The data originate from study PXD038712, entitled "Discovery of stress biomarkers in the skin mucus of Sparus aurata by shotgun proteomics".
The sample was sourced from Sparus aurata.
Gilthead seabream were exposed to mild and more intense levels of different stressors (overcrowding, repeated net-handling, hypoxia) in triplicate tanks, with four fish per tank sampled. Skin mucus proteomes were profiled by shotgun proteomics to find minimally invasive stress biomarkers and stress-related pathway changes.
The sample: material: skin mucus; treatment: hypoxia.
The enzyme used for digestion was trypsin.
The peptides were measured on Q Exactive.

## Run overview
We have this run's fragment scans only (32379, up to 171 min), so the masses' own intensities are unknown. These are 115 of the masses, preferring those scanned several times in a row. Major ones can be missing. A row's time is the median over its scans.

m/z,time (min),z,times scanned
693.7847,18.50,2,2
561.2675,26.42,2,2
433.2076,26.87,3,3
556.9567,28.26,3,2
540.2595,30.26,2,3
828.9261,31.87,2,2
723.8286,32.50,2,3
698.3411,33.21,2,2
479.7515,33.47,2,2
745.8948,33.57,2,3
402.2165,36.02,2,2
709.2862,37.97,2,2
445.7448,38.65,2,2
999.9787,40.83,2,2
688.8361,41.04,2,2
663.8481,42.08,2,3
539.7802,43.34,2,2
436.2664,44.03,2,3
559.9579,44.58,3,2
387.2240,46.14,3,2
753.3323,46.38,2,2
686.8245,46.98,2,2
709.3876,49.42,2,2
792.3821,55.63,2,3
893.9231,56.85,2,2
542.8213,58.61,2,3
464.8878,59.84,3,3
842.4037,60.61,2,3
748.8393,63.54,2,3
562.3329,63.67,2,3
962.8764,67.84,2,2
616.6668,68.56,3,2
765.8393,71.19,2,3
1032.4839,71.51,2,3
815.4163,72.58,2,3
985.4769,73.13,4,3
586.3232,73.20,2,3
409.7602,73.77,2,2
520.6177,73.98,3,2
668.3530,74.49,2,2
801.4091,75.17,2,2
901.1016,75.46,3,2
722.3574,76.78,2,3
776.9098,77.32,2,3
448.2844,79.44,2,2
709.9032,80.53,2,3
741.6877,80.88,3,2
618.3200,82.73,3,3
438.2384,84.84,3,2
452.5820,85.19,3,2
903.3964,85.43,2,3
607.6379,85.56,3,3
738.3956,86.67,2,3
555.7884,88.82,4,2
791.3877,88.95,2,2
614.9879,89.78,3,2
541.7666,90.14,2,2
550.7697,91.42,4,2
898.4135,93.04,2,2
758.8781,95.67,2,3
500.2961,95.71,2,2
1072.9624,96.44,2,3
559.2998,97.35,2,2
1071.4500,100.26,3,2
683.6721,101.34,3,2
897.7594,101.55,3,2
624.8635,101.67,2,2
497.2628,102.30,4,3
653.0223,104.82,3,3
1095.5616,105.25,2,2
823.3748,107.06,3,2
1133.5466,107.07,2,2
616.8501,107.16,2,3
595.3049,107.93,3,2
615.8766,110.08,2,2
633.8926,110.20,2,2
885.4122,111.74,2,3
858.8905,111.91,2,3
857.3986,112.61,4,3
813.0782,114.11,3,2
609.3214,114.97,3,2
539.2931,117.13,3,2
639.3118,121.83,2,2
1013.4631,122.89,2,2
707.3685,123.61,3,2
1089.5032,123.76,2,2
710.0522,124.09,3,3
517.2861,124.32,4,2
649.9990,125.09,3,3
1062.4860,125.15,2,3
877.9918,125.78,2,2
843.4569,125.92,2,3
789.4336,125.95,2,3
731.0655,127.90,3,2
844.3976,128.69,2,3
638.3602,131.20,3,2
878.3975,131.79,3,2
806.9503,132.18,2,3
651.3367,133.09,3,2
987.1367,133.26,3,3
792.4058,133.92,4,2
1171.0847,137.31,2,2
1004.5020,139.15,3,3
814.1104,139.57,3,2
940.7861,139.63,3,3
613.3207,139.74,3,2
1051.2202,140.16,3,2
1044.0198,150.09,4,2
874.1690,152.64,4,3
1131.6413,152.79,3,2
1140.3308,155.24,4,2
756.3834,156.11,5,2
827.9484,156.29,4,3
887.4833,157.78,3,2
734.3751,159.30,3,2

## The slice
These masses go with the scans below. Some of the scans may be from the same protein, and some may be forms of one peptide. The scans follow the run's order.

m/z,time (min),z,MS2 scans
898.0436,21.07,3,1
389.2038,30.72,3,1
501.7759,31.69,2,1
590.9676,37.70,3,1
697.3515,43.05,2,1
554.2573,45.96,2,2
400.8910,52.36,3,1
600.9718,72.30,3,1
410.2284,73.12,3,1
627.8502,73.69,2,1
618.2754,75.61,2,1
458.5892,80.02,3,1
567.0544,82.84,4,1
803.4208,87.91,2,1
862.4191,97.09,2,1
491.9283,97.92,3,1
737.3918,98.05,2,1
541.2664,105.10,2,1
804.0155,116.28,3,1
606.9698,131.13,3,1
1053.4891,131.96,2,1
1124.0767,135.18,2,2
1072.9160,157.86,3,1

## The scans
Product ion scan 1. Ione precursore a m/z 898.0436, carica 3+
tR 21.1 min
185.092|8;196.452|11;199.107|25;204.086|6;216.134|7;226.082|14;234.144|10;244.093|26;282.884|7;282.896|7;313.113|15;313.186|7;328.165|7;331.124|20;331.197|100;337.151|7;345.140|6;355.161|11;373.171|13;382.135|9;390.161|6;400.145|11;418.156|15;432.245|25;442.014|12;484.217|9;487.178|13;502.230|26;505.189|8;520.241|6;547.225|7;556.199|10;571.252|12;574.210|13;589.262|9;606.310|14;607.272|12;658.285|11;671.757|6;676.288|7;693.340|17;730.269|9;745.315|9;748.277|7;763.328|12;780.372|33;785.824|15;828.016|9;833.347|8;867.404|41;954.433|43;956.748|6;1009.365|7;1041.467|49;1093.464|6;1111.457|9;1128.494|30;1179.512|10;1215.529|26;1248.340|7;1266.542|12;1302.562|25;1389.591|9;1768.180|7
Ions assigned: -
Suggested sequence: no peptide assigned

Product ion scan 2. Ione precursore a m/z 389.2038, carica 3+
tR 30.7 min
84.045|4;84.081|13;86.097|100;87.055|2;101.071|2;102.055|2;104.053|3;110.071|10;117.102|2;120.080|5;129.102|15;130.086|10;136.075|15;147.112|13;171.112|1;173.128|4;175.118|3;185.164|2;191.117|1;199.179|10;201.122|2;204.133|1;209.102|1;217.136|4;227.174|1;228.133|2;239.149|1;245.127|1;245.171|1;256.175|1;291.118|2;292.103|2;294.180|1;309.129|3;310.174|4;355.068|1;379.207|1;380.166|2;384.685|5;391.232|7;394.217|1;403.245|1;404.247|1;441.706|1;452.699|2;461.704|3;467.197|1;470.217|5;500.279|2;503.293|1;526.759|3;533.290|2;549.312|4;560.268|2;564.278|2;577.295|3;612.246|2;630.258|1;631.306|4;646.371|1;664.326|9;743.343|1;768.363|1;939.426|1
Ions assigned:
86.097,immonium L/I
129.102,y1-H2O
136.075,immonium Y
84.081,immonium K-NH3
147.112,y1
199.179,a2
130.086,y1-NH3
110.071,immonium H
470.217,y8^2
384.685,y6^2
631.306,y5
310.174,y2
526.759,y9^2
461.704,y8-NH3^2
309.129,int GNH
560.268,y4
87.055,immonium N
380.166,int GNHA
768.363,y6
441.706,y7^2
227.174,b2
209.102,int HA
171.112,int IG
939.426,y8
Suggested sequence: IIGNHASYYK
Estimated confidence: high
From: 26S proteasome non-ATPase regulatory subunit 13 (PSMD13, A0A671WLZ0)

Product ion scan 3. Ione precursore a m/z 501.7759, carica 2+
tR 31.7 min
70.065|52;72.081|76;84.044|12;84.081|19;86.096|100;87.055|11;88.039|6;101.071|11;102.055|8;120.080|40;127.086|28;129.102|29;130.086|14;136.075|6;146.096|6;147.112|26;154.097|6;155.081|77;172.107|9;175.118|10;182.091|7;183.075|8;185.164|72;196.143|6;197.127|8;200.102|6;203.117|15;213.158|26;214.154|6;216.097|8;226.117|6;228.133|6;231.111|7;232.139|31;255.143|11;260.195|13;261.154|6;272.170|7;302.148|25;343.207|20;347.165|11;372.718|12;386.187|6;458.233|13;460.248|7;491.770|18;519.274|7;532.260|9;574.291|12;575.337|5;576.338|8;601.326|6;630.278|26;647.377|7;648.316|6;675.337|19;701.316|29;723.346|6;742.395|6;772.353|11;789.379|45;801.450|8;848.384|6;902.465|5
Ions assigned:
86.096,immonium L/I
129.102,y1-H2O
147.112,y1
84.081,immonium K-NH3
130.086,y1-NH3
84.044,immonium E-H2O
101.071,a1
102.055,immonium E
519.274,y5
648.316,y6
214.154,a2
Suggested sequence: QLLEAEATK
Estimated confidence: medium
From: Plectin b (LOC115567390, A0A671WSJ2), if the peptide is right

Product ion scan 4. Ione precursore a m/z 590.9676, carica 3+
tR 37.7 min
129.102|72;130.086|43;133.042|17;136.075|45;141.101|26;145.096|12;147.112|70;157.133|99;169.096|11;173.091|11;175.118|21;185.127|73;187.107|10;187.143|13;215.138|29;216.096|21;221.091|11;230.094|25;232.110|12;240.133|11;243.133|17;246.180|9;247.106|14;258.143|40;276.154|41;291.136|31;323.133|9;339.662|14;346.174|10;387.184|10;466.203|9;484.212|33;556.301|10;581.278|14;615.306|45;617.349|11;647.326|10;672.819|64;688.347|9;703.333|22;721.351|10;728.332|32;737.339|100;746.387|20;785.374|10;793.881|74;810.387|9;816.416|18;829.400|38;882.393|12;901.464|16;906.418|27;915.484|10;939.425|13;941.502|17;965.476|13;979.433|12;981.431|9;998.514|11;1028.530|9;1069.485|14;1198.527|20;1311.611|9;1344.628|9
Ions assigned:
737.339,y13^2
157.133,a2
793.881,y14^2
185.127,b2
129.102,y1-H2O
147.112,y1
672.819,y12^2
615.306,y11^2
130.086,y1-NH3
276.154,y2
258.143,y2-H2O
829.400,y15^2
728.332,y13-H2O^2
215.138,int IE-CO
243.133,int IE
941.502,y8
169.096,int SV-H2O
187.107,int SV
387.184,y3-H2O
785.374,y14-NH3^2
688.347,y6
1028.530,y9
1344.628,y12
Suggested sequence: LAIEDSNSPRPSVEEK
Estimated confidence: high
From: Regulation of nuclear pre-mRNA domain containing 1B (RPRD1B, A0A671TKP3)

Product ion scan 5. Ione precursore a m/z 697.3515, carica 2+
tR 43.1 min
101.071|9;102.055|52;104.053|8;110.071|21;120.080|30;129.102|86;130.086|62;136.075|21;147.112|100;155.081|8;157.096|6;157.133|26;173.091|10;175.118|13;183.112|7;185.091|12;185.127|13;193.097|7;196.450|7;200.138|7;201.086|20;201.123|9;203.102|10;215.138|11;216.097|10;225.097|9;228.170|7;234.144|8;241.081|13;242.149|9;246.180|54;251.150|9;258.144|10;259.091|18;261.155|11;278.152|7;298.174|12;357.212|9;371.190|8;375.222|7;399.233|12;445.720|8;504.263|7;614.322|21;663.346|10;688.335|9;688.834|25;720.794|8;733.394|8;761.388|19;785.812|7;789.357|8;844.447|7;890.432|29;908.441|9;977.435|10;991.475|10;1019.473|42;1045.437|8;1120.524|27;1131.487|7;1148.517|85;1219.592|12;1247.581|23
Ions assigned:
147.112,y1
129.102,y1-H2O
1148.517,b9
130.086,y1-NH3
246.180,y2
102.055,immonium E
1019.473,b8
120.080,immonium F
890.432,b7
1120.524,a9
688.834,parent-NH3^2
1247.581,b10
614.322,b5
761.388,b6
259.091,int EE
241.081,int EE-H2O
1219.592,a10
399.233,b3
216.097,int SQ
991.475,a8
357.212,y3-H2O
101.071,immonium Q
733.394,a6
445.720,b7^2
375.222,y3
1131.487,b9-NH3
504.263,y4
228.170,y2-H2O
Suggested sequence: RLESQFEEEVK
Estimated confidence: high
From: Plectin b (LOC115567390, A0A671WSJ2)

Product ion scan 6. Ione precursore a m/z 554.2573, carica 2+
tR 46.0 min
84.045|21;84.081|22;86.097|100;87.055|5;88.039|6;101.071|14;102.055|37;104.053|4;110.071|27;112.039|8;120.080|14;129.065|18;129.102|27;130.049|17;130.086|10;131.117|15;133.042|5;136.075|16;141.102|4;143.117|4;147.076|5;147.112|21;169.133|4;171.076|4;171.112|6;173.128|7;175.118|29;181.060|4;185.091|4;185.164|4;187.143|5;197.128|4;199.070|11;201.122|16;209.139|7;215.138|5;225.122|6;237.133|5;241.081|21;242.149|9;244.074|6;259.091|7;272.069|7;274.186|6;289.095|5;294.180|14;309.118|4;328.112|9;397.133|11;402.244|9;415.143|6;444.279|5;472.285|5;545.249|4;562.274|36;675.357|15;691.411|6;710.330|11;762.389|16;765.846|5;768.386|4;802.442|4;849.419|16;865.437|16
Ions assigned:
86.097,immonium L/I
102.055,a1
562.274,y4
175.118,y1
241.081,b2-H2O
84.045,immonium E-H2O
130.049,b1
201.122,int SI
762.389,y6
849.419,y7
675.357,y5
101.071,immonium Q
328.112,b3-H2O
402.244,y3
173.128,int SI-CO
259.091,b2
415.143,b4-H2O
274.186,y2
289.095,int C[Carbamidomethyl]Q
133.042,immonium C(cam)
545.249,parent-H2O^2
Suggested sequence: [Acetyl]-SESSIC[Carbamidomethyl]QVR
Estimated confidence: high
From: Vasodilator stimulated phosphoprotein a (VASP, A0A671TTK8)

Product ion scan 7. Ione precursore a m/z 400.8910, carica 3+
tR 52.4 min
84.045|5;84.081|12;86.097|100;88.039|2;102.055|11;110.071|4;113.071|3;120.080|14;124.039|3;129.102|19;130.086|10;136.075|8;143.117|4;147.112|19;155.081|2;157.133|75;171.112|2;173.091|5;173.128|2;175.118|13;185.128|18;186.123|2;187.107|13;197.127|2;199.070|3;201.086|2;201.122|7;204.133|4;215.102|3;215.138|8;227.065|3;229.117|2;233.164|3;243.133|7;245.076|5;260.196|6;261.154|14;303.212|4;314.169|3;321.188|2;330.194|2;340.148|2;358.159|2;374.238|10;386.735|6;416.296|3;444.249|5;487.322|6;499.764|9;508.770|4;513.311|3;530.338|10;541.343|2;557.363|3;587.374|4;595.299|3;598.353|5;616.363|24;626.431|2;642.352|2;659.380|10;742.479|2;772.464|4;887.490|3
Ions assigned:
86.097,immonium L/I
157.133,a2
185.128,b2
175.118,y1
84.081,immonium K-NH3
102.055,immonium E
530.338,y4
659.380,y5
499.764,y8-H2O^2
215.138,int LE-CO
201.122,int DL-CO
243.133,int LE
386.735,y6^2
84.045,immonium E-H2O
245.076,int ED
444.249,y7^2
508.770,y8^2
303.212,y2
772.464,y6
416.296,y3
887.490,y7
227.065,int ED-H2O
314.169,b3
513.311,y4-NH3
88.039,immonium D
321.188,y5-H2O^2
358.159,int LED
229.117,int DL
330.194,y5^2
642.352,y5-NH3
340.148,int LED-H2O
Suggested sequence: ALEDLENLKR
Estimated confidence: high
From: Plectin b (LOC115567390, A0A671WSJ2)

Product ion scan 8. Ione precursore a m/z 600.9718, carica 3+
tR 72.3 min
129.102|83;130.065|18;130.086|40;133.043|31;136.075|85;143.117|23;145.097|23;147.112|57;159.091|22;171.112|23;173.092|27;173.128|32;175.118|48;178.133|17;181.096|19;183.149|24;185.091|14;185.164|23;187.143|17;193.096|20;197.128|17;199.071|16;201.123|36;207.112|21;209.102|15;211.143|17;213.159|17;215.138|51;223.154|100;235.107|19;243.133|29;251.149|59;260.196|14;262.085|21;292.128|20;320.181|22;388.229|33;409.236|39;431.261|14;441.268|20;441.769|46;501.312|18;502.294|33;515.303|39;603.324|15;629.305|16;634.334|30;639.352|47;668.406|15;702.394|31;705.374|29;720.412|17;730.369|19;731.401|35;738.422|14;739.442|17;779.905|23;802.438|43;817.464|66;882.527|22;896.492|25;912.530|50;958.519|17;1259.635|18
Ions assigned:
223.154,a2
136.075,immonium Y
129.102,y1-H2O
251.149,b2
147.112,y1
639.352,y6
130.086,y1-NH3
502.294,y5
896.492,y9
320.181,y6^2
1259.635,y12
629.305,b5
431.261,y4
738.422,y7
Suggested sequence: HIYQSFESAVHAGQVK
Estimated confidence: high
From: Plectin b (LOC115567390, A0A671WSJ2)
Apparently also in the isolation window: VTQNNDAC[Carbamidomethyl]VAETLAAAR [z=3] - y1 175.118, b2 201.123, y4 388.229, y5 501.312, y7 731.401, y8 802.438

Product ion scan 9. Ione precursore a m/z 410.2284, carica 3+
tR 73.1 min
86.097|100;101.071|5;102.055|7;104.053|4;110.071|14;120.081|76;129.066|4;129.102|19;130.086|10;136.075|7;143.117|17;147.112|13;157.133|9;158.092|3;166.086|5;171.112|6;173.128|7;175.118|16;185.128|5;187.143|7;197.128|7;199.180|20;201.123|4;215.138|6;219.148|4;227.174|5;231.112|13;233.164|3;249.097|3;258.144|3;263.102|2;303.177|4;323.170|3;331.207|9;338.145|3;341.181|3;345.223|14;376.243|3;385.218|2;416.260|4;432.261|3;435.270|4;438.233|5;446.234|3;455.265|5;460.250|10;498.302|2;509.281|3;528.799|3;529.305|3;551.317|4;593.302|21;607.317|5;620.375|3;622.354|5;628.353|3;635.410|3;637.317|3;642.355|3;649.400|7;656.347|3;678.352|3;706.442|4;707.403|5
Ions assigned:
86.097,immonium L/I
120.081,immonium F
143.117,int GI-CO
175.118,y1
345.223,y3
460.250,y4
157.133,int LA-CO
171.112,int GI
607.317,y5
622.354,b6
438.233,b4
185.128,int LA
551.317,b5
323.170,b3-H2O
341.181,b3
678.352,y6
158.092,y1-NH3
385.218,b7^2
263.102,int FD
Suggested sequence: KPDPLAFDGIR
Estimated confidence: high
From: Plectin b (LOC115567390, A0A671WSJ2)

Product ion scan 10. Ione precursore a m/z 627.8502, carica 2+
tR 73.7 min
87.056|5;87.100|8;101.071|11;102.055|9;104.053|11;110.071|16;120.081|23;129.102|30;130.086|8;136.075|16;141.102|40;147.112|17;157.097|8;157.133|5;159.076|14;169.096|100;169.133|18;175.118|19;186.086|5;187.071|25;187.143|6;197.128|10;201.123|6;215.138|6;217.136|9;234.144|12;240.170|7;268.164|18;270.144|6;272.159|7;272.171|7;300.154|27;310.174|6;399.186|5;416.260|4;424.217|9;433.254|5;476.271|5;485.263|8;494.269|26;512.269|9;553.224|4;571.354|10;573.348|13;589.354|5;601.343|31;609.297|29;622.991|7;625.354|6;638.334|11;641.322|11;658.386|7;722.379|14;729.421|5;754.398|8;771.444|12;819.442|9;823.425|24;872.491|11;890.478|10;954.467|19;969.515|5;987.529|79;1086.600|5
Ions assigned:
169.096,b2
987.529,y9
141.102,a2
129.102,y1-H2O
494.269,y9^2
268.164,b3
147.112,y1
234.144,y2
890.478,y8
819.442,y7
512.269,int PATEL
102.055,immonium E
130.086,y1-NH3
485.263,y9-H2O^2
240.170,a3
625.354,int PATELL
270.144,int PAT
969.515,y9-H2O
1086.600,y10
476.271,y4
399.186,int PATE
589.354,y5
Suggested sequence: APVPATELLESK
Estimated confidence: high
From: Plectin b (LOC115567390, A0A671WSJ2)

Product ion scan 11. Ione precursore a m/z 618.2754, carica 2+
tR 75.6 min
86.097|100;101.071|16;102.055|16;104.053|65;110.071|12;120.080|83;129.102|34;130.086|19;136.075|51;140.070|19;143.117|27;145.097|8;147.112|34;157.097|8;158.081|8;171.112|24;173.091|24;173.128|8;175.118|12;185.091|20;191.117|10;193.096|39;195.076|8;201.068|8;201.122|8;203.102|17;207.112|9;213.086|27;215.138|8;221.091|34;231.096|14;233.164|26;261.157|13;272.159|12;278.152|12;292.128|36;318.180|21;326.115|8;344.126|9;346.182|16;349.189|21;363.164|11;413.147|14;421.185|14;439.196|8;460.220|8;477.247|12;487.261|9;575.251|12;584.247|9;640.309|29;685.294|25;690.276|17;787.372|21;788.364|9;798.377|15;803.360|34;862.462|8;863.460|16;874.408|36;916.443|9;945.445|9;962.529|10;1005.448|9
Ions assigned:
120.080,immonium F
104.053,immonium M
136.075,immonium Y
874.408,y7
129.102,y1-H2O
147.112,y1
640.309,y5
213.086,b2-H2O
787.372,y6
349.189,y3
130.086,y1-NH3
203.102,a2
102.055,a1
101.071,immonium Q
231.096,b2
278.152,y2
477.247,y4
363.164,int YQA
1005.448,y8
344.126,b3-H2O
460.220,y4-NH3
Suggested sequence: ETMSFYQAMK
Estimated confidence: high
From: Plectin b (LOC115567390, A0A671WSJ2)
Apparently also in the isolation window: GYAFITYC[Carbamidomethyl]NK [z=2] - b2 221.091, y2 261.157, b3 292.128, y3 421.185, b4 439.196, y4 584.247, y5 685.294, y6 798.377, y7 945.445

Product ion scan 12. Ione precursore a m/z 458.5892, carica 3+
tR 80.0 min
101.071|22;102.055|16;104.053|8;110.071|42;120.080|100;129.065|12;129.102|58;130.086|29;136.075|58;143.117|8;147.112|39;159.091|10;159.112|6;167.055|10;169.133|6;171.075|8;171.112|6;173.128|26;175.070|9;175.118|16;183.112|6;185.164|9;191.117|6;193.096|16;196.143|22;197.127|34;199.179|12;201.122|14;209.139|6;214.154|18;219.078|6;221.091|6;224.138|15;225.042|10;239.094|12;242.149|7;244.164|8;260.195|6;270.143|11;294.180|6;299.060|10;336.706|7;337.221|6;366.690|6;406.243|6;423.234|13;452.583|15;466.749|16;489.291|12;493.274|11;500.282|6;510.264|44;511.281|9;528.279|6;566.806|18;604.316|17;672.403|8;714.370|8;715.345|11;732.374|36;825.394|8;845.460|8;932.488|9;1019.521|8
Ions assigned:
129.102,y1-H2O
510.264,y8^2
147.112,y1
732.374,y5
130.086,y1-NH3
101.071,a1
214.154,a2
566.806,y9^2
604.316,y4
466.749,y7^2
224.138,b2-H2O
452.583,parent-H2O^3
423.234,y6^2
489.291,y3
715.345,y5-NH3
159.091,immonium W
511.281,b5-H2O
932.488,y7
714.370,y5-H2O
845.460,y6
1019.521,y8
242.149,b2
366.690,y5^2
337.221,b3-H2O
Suggested sequence: QLLSSLQDRWK
Estimated confidence: high
From: Plectin b (LOC115567390, A0A671WSJ2)

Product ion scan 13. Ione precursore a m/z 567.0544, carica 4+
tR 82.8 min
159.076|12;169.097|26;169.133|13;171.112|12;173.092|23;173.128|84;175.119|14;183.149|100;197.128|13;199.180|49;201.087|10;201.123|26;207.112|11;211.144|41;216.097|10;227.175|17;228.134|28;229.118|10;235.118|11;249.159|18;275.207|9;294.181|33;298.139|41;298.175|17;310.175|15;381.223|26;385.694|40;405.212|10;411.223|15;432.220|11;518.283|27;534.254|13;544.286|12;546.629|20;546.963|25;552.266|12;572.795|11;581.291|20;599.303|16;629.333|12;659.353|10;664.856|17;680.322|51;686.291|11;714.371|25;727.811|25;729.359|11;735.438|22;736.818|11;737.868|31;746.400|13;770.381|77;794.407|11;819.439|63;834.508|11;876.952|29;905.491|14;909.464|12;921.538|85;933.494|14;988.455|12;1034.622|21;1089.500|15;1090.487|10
Ions assigned:
819.439,y14^2
876.952,y15^2
714.371,y12^2
546.963,y14^3 M+1
173.092,b2
546.629,y14^3
310.175,y2
933.494,y8
Suggested sequence: ATGGIIDPINSHRVPNEIAYK
Estimated confidence: fairly high
From: Plectin b (LOC115567390, A0A671WSJ2)
Apparently also in the isolation window: SLPAEITSMPEYPHK [z=3] - b2 201.123, b3 298.175, y3 381.223, y4 544.286, y6 770.381, y8 988.455, y9 1089.500

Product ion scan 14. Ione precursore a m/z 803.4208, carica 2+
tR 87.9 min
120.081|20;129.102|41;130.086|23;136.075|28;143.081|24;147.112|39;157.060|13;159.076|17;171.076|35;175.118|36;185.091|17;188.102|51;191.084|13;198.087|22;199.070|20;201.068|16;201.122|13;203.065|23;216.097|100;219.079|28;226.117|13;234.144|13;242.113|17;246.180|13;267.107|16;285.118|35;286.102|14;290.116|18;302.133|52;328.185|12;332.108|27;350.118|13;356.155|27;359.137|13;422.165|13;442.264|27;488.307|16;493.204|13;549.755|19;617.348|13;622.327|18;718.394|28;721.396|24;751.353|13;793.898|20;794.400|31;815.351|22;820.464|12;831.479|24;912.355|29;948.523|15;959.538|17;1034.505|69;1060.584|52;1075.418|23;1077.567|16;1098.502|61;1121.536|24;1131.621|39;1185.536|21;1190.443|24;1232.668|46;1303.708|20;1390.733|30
Ions assigned:
216.097,b2
1060.584,y9
188.102,a2
1232.668,y11
129.102,y1-H2O
147.112,y1
1131.621,y10
285.118,b3-H2O
1390.733,y13
718.394,y6
356.155,b4-H2O
831.479,y7
130.086,y1-NH3
198.087,b2-H2O
1303.708,y12
199.070,b2-NH3
159.076,int SA
959.538,y8
488.307,y4
286.102,b3-NH3
246.180,y2
617.348,y5
Suggested sequence: NTSATATQLTEELVK
Estimated confidence: high
From: Regulation of nuclear pre-mRNA domain containing 1B (RPRD1B, A0A671TKP3)

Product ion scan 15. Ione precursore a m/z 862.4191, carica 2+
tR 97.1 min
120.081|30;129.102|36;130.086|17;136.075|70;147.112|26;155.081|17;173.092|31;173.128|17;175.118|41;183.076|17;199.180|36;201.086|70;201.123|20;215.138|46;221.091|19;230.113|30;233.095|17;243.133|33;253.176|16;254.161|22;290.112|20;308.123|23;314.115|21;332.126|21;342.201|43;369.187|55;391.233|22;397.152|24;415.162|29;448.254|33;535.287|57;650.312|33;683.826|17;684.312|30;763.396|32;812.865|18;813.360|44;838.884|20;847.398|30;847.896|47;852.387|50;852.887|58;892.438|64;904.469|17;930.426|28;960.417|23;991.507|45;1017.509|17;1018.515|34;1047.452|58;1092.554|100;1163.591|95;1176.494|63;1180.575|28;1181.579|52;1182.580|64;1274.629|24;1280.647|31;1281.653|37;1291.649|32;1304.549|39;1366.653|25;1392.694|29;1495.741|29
Ions assigned:
1092.554,y10
1163.591,y11
201.086,b2
892.438,y8
535.287,y5
991.507,y9
342.201,int VEL
129.102,y1-H2O
650.312,y6
448.254,y4
1291.649,y12
763.396,y7
173.092,a2
120.081,immonium F
1392.694,y13
415.162,b4-H2O
147.112,y1
1274.629,y12-NH3
391.233,y3
314.115,b3-H2O
332.126,b3
130.086,y1-NH3
183.076,b2-H2O
Suggested sequence: EAMTQATVELDSGPFK
Estimated confidence: fairly high
From: Plectin b (LOC115567390, A0A671WSJ2)

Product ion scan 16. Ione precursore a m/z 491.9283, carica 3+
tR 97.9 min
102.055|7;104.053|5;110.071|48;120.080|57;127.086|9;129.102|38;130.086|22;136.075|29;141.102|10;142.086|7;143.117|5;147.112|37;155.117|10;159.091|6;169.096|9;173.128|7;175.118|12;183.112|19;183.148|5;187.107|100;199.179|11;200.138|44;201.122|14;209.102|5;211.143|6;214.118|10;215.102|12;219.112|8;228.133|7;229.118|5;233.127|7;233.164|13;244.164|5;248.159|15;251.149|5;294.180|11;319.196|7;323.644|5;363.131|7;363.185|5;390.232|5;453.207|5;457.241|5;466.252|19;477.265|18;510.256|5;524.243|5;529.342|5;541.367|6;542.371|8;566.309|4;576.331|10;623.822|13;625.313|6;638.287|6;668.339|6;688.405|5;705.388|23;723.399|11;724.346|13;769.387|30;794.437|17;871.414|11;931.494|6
Ions assigned:
187.107,y4-NH3^2
120.080,immonium F
110.071,immonium H
200.138,a2
129.102,y1-H2O
147.112,y1
705.388,y7-H2O
130.086,y1-NH3
183.112,int SL-H2O
466.252,y9^2
477.265,y5
794.437,y8
248.159,y2
201.122,int SL
623.822,y12^2
723.399,y7
576.331,y6
219.112,int AF
173.128,int SL-CO
319.196,y3
228.133,b2
931.494,y9
390.232,y4
209.102,int HA
229.118,int LD
457.241,y9-H2O^2
251.149,int LH
453.207,int DSLH
566.309,y11^2
Suggested sequence: NLDSLHAFVSAATK
Estimated confidence: high
From: Plectin b (LOC115567390, A0A671WSJ2)

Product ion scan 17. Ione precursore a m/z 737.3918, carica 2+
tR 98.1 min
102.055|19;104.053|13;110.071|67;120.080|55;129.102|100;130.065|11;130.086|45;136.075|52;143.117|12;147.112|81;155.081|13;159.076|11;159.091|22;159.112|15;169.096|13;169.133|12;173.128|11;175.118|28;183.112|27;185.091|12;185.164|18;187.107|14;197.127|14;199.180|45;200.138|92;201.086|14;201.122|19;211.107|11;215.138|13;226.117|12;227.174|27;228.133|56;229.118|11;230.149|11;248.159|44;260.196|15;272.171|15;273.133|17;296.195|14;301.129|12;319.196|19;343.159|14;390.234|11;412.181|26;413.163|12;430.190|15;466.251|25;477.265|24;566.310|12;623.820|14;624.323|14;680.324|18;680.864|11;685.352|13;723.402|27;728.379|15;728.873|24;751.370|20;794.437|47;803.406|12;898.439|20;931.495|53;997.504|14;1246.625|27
Same neutral mass as scan 16, at another charge and at about the same time. Recurring here: that scan's y4, y5, y7, y8, y9, y9^2, y11^2 and y12^2.
Ions assigned:
129.102,y1-H2O
200.138,a2
147.112,y1
110.071,immonium H
228.133,b2
120.080,immonium F
931.495,y9
794.437,y8
130.086,y1-NH3
248.159,y2
1246.625,y12
183.112,int SL-H2O
723.402,y7
412.181,b4-H2O
466.251,y9^2
728.873,parent-NH3^2
477.265,y5
751.370,b7
898.439,b8
319.196,y3
201.122,int SL
728.379,parent-H2O^2
430.190,b4
159.112,int VS-CO
623.820,y12^2
624.323,y12^2 M+1
343.159,b3
187.107,int VS
997.504,b9
169.096,int VS-H2O
566.310,y11^2
413.163,b4-NH3
230.149,y2-H2O
211.107,b2-NH3
173.128,int SL-CO
159.076,int SA
390.234,y4
229.118,int LD
Suggested sequence: NLDSLHAFVSAATK
Estimated confidence: high
From: Plectin b (LOC115567390, A0A671WSJ2)

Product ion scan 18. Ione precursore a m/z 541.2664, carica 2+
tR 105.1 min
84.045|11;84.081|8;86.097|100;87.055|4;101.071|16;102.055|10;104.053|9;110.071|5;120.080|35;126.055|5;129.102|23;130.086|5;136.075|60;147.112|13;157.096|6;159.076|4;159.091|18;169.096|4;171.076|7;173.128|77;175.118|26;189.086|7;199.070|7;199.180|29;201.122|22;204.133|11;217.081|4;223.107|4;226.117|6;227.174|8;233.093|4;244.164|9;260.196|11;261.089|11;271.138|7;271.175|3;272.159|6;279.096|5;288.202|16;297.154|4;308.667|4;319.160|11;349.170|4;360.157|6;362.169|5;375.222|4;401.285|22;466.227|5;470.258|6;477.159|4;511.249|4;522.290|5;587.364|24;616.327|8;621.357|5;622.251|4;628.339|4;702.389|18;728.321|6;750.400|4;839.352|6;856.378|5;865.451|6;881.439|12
Ions assigned:
86.097,immonium L/I
136.075,immonium Y
199.180,int LI-CO
175.118,y1
587.364,y4
401.285,y3
159.091,immonium W
702.389,y5
288.202,y2
84.045,immonium E-H2O
102.055,a1
227.174,int LI
189.086,a2
199.070,b2-H2O
865.451,y6
279.096,int YD
217.081,b2
477.159,b4-H2O
271.175,y2-NH3
Suggested sequence: ESYDWLIR
Estimated confidence: fairly high
From: Plectin b (LOC115567390, A0A671WSJ2)

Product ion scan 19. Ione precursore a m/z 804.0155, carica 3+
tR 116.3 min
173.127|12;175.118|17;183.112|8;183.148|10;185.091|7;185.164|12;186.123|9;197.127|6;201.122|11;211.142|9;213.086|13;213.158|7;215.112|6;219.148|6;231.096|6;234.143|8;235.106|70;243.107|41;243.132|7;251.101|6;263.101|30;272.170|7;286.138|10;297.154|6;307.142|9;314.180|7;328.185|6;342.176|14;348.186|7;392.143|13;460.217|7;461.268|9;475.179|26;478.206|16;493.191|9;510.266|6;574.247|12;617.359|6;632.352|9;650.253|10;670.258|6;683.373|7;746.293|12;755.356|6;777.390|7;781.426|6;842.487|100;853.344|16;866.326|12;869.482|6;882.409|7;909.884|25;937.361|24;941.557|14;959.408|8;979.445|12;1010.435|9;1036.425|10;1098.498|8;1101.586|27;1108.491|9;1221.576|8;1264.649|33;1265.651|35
Ions assigned:
235.106,a2
263.101,b2
475.179,b4-H2O
909.884,y17^2
937.361,y9
853.344,y16^2
478.206,y4
392.143,b3
574.247,b5-H2O
746.293,y14^2
866.326,y8
650.253,y6
1036.425,y10
286.138,int VDA
307.142,y2
493.191,b4
328.185,int LVD
231.096,y4-NH3^2
Suggested sequence: DFETVLVDAC[Carbamidomethyl]SHVASEGDGNC[Carbamidomethyl]K
Estimated confidence: high
From: Regulation of nuclear pre-mRNA domain containing 1B (RPRD1B, A0A671TKP3)
Apparently also in the isolation window: WETGMPSTSPIIESDC[Carbamidomethyl]GVLNSK [z=3] - y2 234.143, y3 348.186, y4 461.268, y6 617.359, y7 777.390, y9 979.445, y10 1108.491, y11 1221.576

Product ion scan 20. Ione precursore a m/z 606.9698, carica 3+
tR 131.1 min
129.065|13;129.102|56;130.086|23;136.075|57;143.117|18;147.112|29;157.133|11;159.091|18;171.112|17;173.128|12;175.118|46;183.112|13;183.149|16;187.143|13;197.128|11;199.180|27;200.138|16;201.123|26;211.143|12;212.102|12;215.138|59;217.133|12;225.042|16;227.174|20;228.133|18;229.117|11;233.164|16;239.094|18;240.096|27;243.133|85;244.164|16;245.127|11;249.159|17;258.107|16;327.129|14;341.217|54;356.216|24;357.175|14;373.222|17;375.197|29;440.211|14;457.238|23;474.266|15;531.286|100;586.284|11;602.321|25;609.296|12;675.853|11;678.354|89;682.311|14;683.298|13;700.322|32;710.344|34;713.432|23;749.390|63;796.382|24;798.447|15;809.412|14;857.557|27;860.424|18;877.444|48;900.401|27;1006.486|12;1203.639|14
Ions assigned:
531.286,y5
678.354,y6
749.390,y7
877.444,y8
175.118,y1
700.322,b6
375.197,y3
796.382,b7-NH3
457.238,b4
228.133,int GVA
860.424,y8-NH3
474.266,y4
357.175,int NLE
682.311,b6-H2O
440.211,b4-NH3
327.129,b3-NH3
683.298,b6-NH3
1006.486,y9
212.102,b2-H2O
586.284,b5
Suggested sequence: QTNLENLEQAFGVAER
Estimated confidence: high
From: Plectin b (LOC115567390, A0A671WSJ2)

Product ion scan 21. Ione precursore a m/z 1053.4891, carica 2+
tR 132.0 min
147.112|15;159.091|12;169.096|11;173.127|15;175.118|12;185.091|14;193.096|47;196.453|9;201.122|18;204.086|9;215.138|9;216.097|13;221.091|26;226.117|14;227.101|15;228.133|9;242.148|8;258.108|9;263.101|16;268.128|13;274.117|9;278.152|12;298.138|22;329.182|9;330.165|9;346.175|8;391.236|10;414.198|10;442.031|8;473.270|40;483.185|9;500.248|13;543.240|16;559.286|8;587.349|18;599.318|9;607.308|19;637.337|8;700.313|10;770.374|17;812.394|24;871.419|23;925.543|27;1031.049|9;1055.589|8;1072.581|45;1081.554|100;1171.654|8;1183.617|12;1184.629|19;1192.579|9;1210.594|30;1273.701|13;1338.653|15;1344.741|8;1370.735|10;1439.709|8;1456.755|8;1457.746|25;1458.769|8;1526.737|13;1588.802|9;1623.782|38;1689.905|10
Ions assigned:
1081.554,y9
193.096,a2
1623.782,y14
1210.594,y10
221.091,b2
812.394,y14^2
871.419,y7
607.308,y5
770.374,y6
543.240,int PSTQE
147.112,y1
1338.653,y11
1526.737,y13
278.152,y2
414.198,int PSTQ
391.236,y3
1192.579,y10-H2O
483.185,b4
330.165,int SEL
1439.709,y12
Suggested sequence: GYFDPSTQEPLTYSELMK
Estimated confidence: high
From: Plectin b (LOC115567390, A0A671WSJ2)

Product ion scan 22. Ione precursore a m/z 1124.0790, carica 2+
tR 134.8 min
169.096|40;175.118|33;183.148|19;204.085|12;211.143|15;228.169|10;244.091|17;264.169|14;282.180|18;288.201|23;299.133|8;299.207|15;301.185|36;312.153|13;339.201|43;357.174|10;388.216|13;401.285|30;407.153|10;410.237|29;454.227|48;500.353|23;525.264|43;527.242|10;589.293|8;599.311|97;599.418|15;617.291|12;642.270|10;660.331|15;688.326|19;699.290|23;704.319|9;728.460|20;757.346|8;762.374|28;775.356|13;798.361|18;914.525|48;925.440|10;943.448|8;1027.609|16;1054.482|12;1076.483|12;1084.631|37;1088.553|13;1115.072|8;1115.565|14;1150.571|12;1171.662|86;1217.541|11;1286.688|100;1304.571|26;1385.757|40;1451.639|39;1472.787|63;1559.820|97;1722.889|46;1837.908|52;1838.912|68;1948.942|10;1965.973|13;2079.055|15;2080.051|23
Ions assigned:
1286.688,y12
1559.820,y15
1171.662,y11
1838.912,y17 M+1
1472.787,y14
1837.908,y17
914.525,y8
454.227,int PLQD
1722.889,y16
339.201,int PLQ
525.264,b5
169.096,b2
1385.757,y13
1084.631,y10
175.118,y1
401.285,y3
410.237,b4
288.201,y2
2080.051,y19 M+1
500.353,y4
728.460,y6
688.326,b6
183.148,int PL-CO
282.180,b3
244.091,int QD
1027.609,y9
660.331,a6
211.143,int PL
599.418,y5
2079.055,y19
1115.565,parent-NH3^2
264.169,b3-H2O
1965.973,y18
1088.553,y20^2
775.356,b7
1076.483,b10
617.291,int PLQDY
1948.942,y18-NH3
357.174,int LQD
407.153,int QDY
704.319,int PLQDYS
1115.072,parent-H2O^2
943.448,b9-H2O
757.346,b7-H2O
Suggested sequence: APLQDYSSVDSGLGEEVVILR
Estimated confidence: high
From: Zgc:152830 (zgc:152830, A0A671U9K6)

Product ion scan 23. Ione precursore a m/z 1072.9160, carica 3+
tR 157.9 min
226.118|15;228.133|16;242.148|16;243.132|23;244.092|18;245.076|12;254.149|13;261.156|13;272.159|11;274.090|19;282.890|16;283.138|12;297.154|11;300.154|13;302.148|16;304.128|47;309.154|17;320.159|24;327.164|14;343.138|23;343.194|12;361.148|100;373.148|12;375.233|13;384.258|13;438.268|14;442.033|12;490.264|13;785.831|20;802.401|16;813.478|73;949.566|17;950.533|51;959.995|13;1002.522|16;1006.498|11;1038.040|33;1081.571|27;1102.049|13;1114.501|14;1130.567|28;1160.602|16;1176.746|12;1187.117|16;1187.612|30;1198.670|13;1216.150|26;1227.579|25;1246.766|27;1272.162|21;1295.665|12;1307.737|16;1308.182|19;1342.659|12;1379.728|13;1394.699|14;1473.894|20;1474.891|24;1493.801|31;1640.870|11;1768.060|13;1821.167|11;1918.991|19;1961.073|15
Ions assigned:
813.478,y7
950.533,y8
1493.801,y13
1187.612,y21^2 M+1
1130.567,y20^2
1081.571,y9
320.159,b3
1272.162,y23^2
244.092,int GEG
1187.117,y21^2
242.148,int GLA
1307.737,y11
302.148,b3-H2O
300.154,int LGE
254.149,int TLG-H2O
375.233,y3
490.264,b5
1102.049,y19^2
272.159,int TLG
1640.870,y14
Suggested sequence: AFTLGLAGLLGEGVYNFGELLMHPVLESLR
Estimated confidence: fairly high
From: 26S proteasome non-ATPase regulatory subunit 13 (PSMD13, A0A671WLZ0)

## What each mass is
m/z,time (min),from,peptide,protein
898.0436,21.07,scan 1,unknown,-
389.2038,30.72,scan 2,IIGNHASYYK,PSMD13
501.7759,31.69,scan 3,QLLEAEATK (uncertain),"Plectin b (A0A671WSJ2), if the peptide is right"
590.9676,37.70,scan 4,LAIEDSNSPRPSVEEK,RPRD1B
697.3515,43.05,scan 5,RLESQFEEEVK,Plectin b (A0A671WSJ2)
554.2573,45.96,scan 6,[Acetyl]-SESSIC[Carbamidomethyl]QVR,VASP
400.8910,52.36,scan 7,ALEDLENLKR,Plectin b (A0A671WSJ2)
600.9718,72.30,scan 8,HIYQSFESAVHAGQVK,Plectin b (A0A671WSJ2)
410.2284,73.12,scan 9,KPDPLAFDGIR,Plectin b (A0A671WSJ2)
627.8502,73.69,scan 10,APVPATELLESK,Plectin b (A0A671WSJ2)
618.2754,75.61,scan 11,ETMSFYQAMK,Plectin b (A0A671WSJ2)
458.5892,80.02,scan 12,QLLSSLQDRWK,Plectin b (A0A671WSJ2)
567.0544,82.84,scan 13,ATGGIIDPINSHRVPNEIAYK,Plectin b (A0A671WSJ2)
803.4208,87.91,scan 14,NTSATATQLTEELVK,RPRD1B
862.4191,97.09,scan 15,EAMTQATVELDSGPFK,Plectin b (A0A671WSJ2)
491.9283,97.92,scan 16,NLDSLHAFVSAATK,Plectin b (A0A671WSJ2)
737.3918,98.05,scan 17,NLDSLHAFVSAATK,Plectin b (A0A671WSJ2)
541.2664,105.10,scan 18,ESYDWLIR,Plectin b (A0A671WSJ2)
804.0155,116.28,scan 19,DFETVLVDAC[Carbamidomethyl]SHVASEGDGNC[Carbamidomethyl]K,RPRD1B
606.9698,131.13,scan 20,QTNLENLEQAFGVAER,Plectin b (A0A671WSJ2)
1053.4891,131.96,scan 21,GYFDPSTQEPLTYSELMK,Plectin b (A0A671WSJ2)
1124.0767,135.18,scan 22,APLQDYSSVDSGLGEEVVILR,Zgc:152830 (A0A671U9K6)
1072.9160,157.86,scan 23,AFTLGLAGLLGEGVYNFGELLMHPVLESLR,PSMD13

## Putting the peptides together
- Scans 2 and 23: 2 peptides of 26S proteasome non-ATPase regulatory subunit 13 (PSMD13, A0A671WLZ0). These scans cover residues 183-192 and 215-244 of its 394 residues.
- Scans 4, 14 and 19: 3 peptides of Regulation of nuclear pre-mRNA domain containing 1B (RPRD1B, A0A671TKP3). These scans cover residues 80-101, 127-142 and 171-185 of its 329 residues.
- Scans 5, 7, 8, 9, 10, 11, 12, 13, 15, 16, 17, 18, 20 and 21: 13 peptides of Plectin b (LOC115567390, A0A671WSJ2). These scans cover residues 266-281, 393-408, 649-662, 1233-1243, 1268-1275, 1588-1597, 2560-2570, 2686-2696, 2856-2876, 2897-2914, 3023-3034, 3080-3089 and 3276-3291 of its 4581 residues. Scan 3 may belong here too.